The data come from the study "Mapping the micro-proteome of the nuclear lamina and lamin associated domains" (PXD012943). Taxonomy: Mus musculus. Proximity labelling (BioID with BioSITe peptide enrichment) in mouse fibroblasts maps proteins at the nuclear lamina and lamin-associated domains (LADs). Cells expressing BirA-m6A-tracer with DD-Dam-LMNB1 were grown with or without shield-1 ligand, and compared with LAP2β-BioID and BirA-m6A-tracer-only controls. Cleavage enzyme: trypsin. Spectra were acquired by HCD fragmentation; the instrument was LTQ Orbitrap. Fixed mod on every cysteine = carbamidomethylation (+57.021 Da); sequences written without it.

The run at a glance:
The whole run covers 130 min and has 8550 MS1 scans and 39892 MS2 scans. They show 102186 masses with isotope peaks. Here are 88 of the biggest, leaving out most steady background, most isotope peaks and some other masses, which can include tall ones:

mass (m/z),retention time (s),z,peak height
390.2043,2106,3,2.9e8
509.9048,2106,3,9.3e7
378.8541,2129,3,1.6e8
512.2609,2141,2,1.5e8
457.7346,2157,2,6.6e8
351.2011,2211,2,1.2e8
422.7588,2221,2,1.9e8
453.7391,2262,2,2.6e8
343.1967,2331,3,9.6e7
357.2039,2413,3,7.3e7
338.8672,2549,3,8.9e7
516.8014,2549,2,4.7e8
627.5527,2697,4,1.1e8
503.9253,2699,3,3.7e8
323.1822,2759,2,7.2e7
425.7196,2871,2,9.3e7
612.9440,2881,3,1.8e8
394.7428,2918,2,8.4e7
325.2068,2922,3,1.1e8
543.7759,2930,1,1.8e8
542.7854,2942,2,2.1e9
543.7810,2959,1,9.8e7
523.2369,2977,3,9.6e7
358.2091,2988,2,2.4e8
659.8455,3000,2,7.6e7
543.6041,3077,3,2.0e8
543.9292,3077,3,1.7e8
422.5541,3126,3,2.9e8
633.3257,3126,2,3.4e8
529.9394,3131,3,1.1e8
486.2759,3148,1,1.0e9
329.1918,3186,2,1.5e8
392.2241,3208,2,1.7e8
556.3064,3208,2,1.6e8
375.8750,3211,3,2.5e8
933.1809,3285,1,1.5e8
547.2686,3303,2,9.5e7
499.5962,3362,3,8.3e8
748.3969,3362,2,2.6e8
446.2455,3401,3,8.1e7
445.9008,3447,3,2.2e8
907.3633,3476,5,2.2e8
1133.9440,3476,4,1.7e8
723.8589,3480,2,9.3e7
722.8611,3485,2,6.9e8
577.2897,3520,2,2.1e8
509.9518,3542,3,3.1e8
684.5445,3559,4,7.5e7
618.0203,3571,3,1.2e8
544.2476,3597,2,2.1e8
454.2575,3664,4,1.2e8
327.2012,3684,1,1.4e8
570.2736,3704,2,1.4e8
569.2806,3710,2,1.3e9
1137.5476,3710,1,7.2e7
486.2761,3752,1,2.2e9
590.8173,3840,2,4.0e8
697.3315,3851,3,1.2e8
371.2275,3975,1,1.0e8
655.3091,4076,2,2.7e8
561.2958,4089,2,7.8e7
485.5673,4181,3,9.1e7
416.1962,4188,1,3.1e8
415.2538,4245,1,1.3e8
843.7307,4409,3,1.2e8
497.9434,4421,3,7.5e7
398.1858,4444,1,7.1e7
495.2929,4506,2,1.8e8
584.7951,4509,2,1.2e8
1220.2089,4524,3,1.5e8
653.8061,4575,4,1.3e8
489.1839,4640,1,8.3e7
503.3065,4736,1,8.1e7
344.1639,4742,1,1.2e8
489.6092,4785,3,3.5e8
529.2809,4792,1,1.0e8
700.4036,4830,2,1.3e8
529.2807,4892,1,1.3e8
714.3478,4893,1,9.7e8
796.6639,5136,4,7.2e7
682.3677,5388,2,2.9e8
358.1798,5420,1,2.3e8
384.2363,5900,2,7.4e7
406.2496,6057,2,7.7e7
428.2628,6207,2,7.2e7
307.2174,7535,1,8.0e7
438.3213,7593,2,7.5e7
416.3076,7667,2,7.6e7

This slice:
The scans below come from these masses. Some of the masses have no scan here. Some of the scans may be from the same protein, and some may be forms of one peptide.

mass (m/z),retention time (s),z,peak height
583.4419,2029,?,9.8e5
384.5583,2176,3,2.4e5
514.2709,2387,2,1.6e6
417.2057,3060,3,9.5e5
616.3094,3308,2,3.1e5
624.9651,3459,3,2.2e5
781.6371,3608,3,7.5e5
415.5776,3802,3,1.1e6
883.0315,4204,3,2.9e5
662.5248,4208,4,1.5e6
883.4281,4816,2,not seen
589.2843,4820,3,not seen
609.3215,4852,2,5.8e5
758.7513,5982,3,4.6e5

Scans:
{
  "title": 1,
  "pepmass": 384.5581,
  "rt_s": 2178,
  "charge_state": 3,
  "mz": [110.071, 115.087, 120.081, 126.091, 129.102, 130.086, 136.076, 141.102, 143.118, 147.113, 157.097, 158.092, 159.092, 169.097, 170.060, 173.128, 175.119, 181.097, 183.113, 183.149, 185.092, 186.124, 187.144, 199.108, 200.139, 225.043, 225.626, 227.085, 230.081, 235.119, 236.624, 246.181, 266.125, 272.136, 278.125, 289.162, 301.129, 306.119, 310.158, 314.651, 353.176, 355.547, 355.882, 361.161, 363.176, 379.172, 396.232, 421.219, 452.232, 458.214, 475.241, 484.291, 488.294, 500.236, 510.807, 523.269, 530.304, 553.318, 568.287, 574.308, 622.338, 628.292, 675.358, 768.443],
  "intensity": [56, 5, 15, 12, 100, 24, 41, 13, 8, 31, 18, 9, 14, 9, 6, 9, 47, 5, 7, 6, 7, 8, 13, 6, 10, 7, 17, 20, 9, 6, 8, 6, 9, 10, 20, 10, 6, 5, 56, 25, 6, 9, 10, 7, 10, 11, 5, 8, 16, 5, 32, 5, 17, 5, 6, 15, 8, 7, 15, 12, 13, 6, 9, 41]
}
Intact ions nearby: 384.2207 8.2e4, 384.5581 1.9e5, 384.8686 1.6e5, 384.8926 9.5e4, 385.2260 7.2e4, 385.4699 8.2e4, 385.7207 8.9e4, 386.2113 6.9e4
Peak assignments:
129.102 y1-H2O
130.086 y1-NH3
147.113 y1
157.097 a2
185.092 b2
246.181 y2
355.547 y8^3
355.882 y8^3 M+1
484.291 y7^2
768.443 y5
Peptide matches: {"SPAKPK(bio)AVK": "40%", "none of these": "60%"}

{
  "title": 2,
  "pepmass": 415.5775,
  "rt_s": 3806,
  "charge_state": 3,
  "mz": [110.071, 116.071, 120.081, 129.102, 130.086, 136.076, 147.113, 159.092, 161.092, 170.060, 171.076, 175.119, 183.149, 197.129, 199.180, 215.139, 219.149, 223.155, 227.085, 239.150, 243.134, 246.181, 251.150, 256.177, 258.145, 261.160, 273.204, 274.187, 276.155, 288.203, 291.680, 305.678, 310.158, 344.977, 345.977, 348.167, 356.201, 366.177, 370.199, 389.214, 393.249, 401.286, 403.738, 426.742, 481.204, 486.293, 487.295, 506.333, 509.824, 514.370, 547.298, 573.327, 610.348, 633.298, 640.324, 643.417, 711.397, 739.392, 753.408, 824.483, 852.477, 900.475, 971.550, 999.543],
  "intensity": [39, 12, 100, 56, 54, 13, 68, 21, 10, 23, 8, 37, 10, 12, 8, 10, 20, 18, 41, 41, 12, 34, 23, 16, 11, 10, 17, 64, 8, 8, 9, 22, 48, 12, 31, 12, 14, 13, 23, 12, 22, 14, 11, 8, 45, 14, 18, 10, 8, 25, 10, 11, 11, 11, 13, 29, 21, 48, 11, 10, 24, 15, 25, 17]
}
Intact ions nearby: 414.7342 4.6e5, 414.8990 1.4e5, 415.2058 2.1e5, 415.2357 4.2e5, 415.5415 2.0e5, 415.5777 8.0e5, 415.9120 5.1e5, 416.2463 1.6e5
Peak assignments:
120.081 b2-NH3^2
129.102 y1-H2O
130.086 y1-NH3
147.113 y1
197.129 y3^2
239.150 b2-NH3
246.181 y2
256.177 b2
305.678 b3^2
370.199 b4^2
393.249 y3
426.742 b5^2
506.333 y4
573.327 y7^2
610.348 b3
640.324 RK(bio)E internal
711.397 a4
739.392 b4
753.408 RK(bio)EL internal
824.483 a5
852.477 b5
971.550 a6
999.543 b6
Peptide matches: {"VRK(bio)ELFVK": "90%"}

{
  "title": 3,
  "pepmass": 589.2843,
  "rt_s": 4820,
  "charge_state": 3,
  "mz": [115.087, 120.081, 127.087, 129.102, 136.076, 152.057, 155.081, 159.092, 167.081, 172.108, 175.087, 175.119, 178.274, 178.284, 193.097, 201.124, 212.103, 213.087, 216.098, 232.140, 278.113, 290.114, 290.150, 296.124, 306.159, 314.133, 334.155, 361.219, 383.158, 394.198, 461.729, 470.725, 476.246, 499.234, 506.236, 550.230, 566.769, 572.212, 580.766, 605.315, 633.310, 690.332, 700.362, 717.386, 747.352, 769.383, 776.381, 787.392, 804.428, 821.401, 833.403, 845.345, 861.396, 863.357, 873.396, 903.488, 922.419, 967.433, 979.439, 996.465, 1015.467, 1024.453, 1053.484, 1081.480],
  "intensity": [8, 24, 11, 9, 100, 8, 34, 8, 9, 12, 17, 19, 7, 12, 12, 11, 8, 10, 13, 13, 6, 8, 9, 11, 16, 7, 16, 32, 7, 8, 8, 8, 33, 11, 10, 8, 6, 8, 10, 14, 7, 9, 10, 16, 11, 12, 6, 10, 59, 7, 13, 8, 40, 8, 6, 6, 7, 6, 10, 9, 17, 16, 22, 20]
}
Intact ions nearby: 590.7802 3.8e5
Peak assignments:
120.081 Imm-F
159.092 Imm-W
172.108 y3-H2O^2
175.119 y1
296.124 ESP-H2O internal
306.159 a2
314.133 ESP internal
334.155 b2
361.219 y3
394.198 y7-NH3^2
476.246 y4
550.230 b4
700.362 y6-NH3
717.386 y6
787.392 y7-NH3
804.428 y7
845.345 b7-H2O
863.357 b7
903.488 y8
Peptide matches: {"FWESPDTVSQLDSVR": "99%"}

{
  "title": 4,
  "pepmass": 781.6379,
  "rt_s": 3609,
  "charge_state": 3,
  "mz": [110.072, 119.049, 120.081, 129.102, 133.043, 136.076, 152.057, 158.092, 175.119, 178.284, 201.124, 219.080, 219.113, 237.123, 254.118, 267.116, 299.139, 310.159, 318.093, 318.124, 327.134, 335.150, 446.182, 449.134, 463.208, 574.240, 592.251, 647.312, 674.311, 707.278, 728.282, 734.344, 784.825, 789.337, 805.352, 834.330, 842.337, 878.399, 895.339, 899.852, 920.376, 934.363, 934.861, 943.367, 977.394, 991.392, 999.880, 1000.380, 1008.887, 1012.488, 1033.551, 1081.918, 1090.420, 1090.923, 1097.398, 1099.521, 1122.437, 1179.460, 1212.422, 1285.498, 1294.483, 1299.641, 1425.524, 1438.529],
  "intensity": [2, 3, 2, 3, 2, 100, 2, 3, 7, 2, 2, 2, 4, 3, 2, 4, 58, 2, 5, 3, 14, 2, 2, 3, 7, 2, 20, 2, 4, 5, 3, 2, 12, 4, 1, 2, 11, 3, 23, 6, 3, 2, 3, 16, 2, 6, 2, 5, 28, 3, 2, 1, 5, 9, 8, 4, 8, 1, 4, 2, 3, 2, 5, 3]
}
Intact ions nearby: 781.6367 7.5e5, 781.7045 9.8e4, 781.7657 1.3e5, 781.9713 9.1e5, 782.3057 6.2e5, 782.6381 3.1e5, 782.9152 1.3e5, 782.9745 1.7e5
Peak assignments:
133.043 Imm-C(cam)
136.076 Imm-Y
158.092 y1-NH3
175.119 y1
201.124 IS internal
219.080 MS internal
299.139 a2
318.093 SDD internal
318.124 y2-NH3
327.134 b2
335.150 y2
446.182 y3-NH3
449.134 MSDD internal
463.208 y3
574.240 y4-H2O
592.251 y4
707.278 y5
728.282 y12^2
784.825 y13^2
842.337 y14^2
895.339 y7
899.852 y15^2
934.363 y16-H2O^2
934.861 y16-NH3^2
943.367 y16^2
999.880 y17-H2O^2
1000.380 y17-NH3^2
1008.887 y17^2
1090.420 y18^2
1090.923 y18^2 M+1
1097.398 y9
1212.422 y10
1438.529 y12-NH3
Peptide matches: {"YYMSDDISRDSDGMDEQCR": "99%"}

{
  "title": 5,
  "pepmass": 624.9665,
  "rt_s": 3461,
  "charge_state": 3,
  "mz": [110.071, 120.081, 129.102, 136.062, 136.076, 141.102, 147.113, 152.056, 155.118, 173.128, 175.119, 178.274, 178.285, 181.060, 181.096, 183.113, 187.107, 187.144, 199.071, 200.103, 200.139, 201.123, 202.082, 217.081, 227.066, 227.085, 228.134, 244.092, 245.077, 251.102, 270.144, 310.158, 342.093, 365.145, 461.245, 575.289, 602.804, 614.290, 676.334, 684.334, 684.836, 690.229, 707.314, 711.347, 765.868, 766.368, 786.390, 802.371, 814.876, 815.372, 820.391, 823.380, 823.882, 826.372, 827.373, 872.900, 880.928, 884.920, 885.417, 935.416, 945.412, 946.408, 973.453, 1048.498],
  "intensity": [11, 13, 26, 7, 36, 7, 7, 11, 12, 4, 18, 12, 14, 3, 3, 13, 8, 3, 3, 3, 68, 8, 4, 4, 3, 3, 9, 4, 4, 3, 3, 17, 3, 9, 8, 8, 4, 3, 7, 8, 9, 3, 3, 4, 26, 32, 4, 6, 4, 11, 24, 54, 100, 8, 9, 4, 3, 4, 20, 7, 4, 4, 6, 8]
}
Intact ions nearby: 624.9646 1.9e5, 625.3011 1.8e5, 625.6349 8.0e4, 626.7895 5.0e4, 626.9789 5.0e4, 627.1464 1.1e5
Peak assignments:
136.076 Imm-Y
175.119 y1
200.139 a2
228.134 b2
461.245 y4
575.289 y5
602.804 y11^2
676.334 y6
684.334 y12^2
684.836 y12^2 M+1
765.868 y13^2
766.368 y13^2 M+1
802.371 y8-H2O
820.391 y8
823.380 y14^2
823.882 y14^2 M+1
935.416 y9
1048.498 y10
Peptide matches: {"NIDYYRLDGSTNAQSR": "99%"}

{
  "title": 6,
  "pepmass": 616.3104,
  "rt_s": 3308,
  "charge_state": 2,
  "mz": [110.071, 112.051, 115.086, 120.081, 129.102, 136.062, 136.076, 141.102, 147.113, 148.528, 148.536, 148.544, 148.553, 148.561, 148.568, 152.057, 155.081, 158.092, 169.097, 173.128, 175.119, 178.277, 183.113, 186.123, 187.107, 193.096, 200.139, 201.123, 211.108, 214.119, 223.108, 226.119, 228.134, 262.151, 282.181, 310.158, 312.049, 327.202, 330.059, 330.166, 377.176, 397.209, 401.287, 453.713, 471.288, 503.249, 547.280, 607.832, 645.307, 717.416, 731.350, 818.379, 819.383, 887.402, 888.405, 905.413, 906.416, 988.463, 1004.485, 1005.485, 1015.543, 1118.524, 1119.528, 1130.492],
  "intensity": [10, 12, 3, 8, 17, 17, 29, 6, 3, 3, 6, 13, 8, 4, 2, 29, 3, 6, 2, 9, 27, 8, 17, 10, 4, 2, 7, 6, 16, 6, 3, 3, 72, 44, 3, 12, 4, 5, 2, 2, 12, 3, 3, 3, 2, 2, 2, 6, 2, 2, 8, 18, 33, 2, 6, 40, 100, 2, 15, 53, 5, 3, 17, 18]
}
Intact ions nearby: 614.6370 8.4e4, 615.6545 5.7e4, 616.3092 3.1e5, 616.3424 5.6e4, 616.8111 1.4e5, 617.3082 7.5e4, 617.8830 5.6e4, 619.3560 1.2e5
Peak assignments:
158.092 y1-NH3
175.119 y1
200.139 a2
211.108 b2-NH3
228.134 b2
262.151 y2
327.202 b3
377.176 y3
397.209 b4-NH3
731.350 y4
818.379 y5
887.402 y6-H2O
905.413 y6
1004.485 y7
1118.524 y8
Peptide matches: {"LNVSSK(bio)DSR": "90%"}

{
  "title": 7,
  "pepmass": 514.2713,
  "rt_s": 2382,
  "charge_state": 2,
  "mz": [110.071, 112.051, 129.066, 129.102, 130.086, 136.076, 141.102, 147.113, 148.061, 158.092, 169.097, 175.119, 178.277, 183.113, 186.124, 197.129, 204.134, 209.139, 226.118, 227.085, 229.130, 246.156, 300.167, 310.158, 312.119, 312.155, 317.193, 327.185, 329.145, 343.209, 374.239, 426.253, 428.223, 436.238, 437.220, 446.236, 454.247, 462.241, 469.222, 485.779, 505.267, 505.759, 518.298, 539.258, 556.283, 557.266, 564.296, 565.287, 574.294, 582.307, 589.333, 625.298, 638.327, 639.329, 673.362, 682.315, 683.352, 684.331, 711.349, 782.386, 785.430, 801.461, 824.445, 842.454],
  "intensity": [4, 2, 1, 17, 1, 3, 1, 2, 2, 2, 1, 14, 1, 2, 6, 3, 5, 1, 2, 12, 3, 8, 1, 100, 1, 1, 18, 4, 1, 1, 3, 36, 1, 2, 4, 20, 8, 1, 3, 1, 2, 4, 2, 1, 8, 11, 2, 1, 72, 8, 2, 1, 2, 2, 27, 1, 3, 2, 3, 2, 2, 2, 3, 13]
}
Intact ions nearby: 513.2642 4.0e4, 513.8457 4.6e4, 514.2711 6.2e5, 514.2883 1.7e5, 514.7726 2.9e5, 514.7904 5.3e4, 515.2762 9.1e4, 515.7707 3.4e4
Peak assignments:
158.092 y1-NH3
175.119 y1
229.130 y2-NH3
246.156 y2
300.167 y3-NH3
317.193 y3
327.185 a1
329.145 QEA internal
426.253 a2
428.223 y4-H2O
436.238 b2-H2O
437.220 b2-NH3
446.236 y4
454.247 b2
505.267 precursor-H2O^2
505.759 precursor-NH3^2
556.283 y5-H2O
557.266 y5-NH3
564.296 b3-H2O
574.294 y5
582.307 b3
673.362 y6
683.352 a4
711.349 b4
782.386 b5
Peptide matches: {"K(bio)VQEAAR": "90%"}

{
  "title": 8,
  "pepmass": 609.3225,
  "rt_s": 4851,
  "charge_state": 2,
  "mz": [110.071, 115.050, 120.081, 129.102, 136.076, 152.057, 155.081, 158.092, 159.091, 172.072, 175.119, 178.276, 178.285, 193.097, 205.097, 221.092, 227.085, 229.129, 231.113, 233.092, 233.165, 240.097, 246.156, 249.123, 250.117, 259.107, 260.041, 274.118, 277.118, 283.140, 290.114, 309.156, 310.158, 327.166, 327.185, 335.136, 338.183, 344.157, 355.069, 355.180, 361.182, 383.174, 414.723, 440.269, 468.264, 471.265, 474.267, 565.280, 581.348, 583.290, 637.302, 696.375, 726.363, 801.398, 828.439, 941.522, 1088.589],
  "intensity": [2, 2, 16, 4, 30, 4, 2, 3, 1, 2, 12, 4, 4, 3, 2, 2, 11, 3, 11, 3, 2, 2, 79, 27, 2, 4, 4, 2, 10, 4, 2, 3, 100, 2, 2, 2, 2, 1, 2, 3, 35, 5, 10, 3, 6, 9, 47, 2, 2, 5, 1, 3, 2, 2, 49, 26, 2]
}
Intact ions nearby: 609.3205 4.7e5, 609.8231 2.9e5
Peak assignments:
120.081 Imm-F
158.092 y1-NH3
175.119 y1
229.129 y2-NH3
246.156 y2
249.123 a2
259.107 b2-H2O
277.118 b2
344.157 y3-NH3
361.182 y3
414.723 y5^2
440.269 LK(bio)-CO internal
468.264 LK(bio) internal
471.265 y6^2
474.267 y4
581.348 LK(bio)L internal
583.290 K(bio)LD internal
696.375 LK(bio)LD internal
726.363 b4-H2O
828.439 y5
941.522 y6
1088.589 y7
Peptide matches: {"EFLK(bio)LDAR": "90%"}

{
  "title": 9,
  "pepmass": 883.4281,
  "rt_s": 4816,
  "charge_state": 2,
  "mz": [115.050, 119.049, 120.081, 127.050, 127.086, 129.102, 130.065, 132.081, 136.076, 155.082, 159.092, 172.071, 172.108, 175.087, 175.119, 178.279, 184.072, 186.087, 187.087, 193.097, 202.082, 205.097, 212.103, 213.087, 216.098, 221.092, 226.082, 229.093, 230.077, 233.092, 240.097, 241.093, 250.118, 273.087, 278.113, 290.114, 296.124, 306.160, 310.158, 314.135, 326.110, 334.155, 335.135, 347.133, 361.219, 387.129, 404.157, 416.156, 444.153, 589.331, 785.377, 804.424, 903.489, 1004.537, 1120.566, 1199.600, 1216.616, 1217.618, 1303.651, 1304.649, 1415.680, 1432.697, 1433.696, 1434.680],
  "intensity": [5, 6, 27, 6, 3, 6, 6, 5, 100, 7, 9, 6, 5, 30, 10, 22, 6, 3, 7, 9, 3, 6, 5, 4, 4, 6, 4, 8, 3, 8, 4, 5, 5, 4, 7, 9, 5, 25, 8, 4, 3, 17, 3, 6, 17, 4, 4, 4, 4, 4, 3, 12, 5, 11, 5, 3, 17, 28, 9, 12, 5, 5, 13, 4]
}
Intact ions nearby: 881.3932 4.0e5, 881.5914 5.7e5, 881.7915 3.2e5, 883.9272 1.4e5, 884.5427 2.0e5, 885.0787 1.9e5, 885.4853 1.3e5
The same neutral mass as scan 3, at another charge and at about the same time. Recurring here: that scan's b2, y1, y3, y7 and y8.
Peak assignments:
120.081 Imm-F
159.092 Imm-W
175.119 y1
296.124 ESP-H2O internal
306.160 a2
314.135 ESP internal
334.155 b2
361.219 y3
589.331 y5
804.424 y7
903.489 y8
1004.537 y9
1199.600 y11-NH3
1216.616 y11
1303.651 y12
1304.649 y12 M+1
1432.697 y13
Peptide matches: {"FWESPDTVSQLDSVR": "90%"}

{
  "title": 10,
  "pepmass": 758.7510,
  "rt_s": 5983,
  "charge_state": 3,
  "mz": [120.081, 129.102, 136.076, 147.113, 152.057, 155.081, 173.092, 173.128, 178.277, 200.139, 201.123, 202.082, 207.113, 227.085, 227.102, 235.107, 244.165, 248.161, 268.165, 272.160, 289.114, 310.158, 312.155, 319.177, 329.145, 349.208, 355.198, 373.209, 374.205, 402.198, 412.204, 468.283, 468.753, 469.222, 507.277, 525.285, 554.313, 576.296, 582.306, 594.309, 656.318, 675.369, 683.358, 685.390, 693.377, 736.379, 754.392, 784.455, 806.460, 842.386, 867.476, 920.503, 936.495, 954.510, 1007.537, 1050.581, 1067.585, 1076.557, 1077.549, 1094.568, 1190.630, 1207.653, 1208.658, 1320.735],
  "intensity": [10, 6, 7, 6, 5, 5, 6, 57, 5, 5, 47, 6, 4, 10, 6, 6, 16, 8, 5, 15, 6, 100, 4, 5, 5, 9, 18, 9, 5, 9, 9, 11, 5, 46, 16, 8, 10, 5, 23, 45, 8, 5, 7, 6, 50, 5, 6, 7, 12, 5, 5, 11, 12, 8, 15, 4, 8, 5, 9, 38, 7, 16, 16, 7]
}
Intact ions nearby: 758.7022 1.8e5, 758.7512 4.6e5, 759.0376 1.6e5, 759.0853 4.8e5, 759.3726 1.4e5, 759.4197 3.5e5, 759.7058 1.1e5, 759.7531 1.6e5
Peak assignments:
129.102 y1-H2O
147.113 y1
155.081 AT-H2O internal
173.092 AT internal
173.128 a2
201.123 b2
202.082 SN internal
244.165 a3
248.161 y2
272.160 b3
289.114 SSN internal
349.208 y3
355.198 b4-H2O
373.209 b4
402.198 ISSN internal
412.204 GK(bio) internal
468.283 b5-H2O
468.753 b8-H2O^2
469.222 GGK(bio) internal
507.277 y5
525.285 GK(bio)I internal
576.296 y6-H2O
582.306 LGGK(bio) internal
594.309 y6
675.369 y7-H2O
693.377 y7
806.460 y8
920.503 y9
936.495 b8-H2O
954.510 b8
1007.537 y10
1067.585 b9
1076.557 y11-H2O
1077.549 y11-NH3
1094.568 y11
1190.630 y12-NH3
1207.653 y12
1208.658 y12 M+1
1320.735 y13
Peptide matches: {"SLATLGGK(bio)IISSNIVSGTTTK": "90%"}

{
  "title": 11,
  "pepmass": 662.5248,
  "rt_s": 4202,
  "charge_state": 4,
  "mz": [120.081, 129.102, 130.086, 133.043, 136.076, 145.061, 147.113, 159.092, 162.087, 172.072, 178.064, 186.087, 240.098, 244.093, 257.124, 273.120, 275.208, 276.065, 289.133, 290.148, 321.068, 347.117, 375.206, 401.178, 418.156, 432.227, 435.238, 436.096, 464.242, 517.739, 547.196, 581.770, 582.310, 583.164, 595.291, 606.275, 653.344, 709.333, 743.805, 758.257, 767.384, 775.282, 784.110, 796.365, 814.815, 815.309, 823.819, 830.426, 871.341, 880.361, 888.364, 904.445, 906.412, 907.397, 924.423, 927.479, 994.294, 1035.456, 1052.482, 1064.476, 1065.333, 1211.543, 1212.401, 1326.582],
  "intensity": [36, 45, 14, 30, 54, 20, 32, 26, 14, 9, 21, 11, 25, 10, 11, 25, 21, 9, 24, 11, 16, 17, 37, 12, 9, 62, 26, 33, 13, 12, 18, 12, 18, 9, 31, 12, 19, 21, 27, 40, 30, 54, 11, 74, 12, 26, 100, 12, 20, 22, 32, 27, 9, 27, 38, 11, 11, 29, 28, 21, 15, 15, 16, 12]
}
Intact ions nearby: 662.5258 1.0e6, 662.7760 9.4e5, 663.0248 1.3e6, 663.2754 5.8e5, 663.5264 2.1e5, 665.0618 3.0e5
Peak assignments:
120.081 Imm-F
129.102 y1-H2O
130.086 y1-NH3
133.043 Imm-C(cam)
147.113 y1
159.092 Imm-W
172.072 GN internal
186.087 NA internal
244.093 EGG internal
275.208 y2
276.065 CD internal
289.133 CK internal
321.068 CC internal
347.117 b2
418.156 b3
435.238 y3
436.096 CCD internal
547.196 b4
582.310 y4
583.164 CCDF internal
606.275 y9^2
653.344 y5
743.805 y11^2
758.257 b7-NH3
767.384 y6
775.282 b7
814.815 y12-H2O^2
815.309 y12-NH3^2
823.819 y12^2
871.341 b8-NH3
880.361 y13^2
888.364 b8
904.445 y7
1064.476 y8
1211.543 y9
1326.582 y10
Peptide matches: {"WCAEGGNLICCDFCHNAFCKK": "99%"}

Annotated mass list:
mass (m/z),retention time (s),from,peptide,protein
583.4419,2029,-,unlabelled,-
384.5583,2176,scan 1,SPAKPK(bio)AVK (only a guess),"H1-5, if the peptide is right"
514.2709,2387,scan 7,K(bio)VQEAAR,Smarcc1
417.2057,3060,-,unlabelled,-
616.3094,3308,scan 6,LNVSSK(bio)DSR,Atrx
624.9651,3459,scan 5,NIDYYRLDGSTNAQSR,Atrx
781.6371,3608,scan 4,YYMSDDISRDSDGMDEQCR,Atrx
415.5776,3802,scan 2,VRK(bio)ELFVK,Atrx
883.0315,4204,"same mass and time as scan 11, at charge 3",WCAEGGNLICCDFCHNAFCKK,Atrx
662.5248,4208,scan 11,WCAEGGNLICCDFCHNAFCKK,Atrx
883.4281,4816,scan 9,FWESPDTVSQLDSVR,Smarcc1
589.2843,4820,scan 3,FWESPDTVSQLDSVR,Smarcc1
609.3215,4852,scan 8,EFLK(bio)LDAR,Atrx
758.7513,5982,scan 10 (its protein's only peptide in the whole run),SLATLGGK(bio)IISSNIVSGTTTK,Emsy (rests on one peptide)

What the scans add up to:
- Scans 2, 4, 5, 6, 8 and 11: 6 peptides of Transcriptional regulator ATRX (Atrx, Q61687). These scans cover residues 202-241, 457-464, 555-563, 574-581 and 2063-2078 of its 2476 residues.
- Scans 3, 7 and 9: 2 peptides of SWI/SNF complex subunit SMARCC1 (Smarcc1, P97496). These scans cover residues 41-55 and 739-745 of its 1104 residues.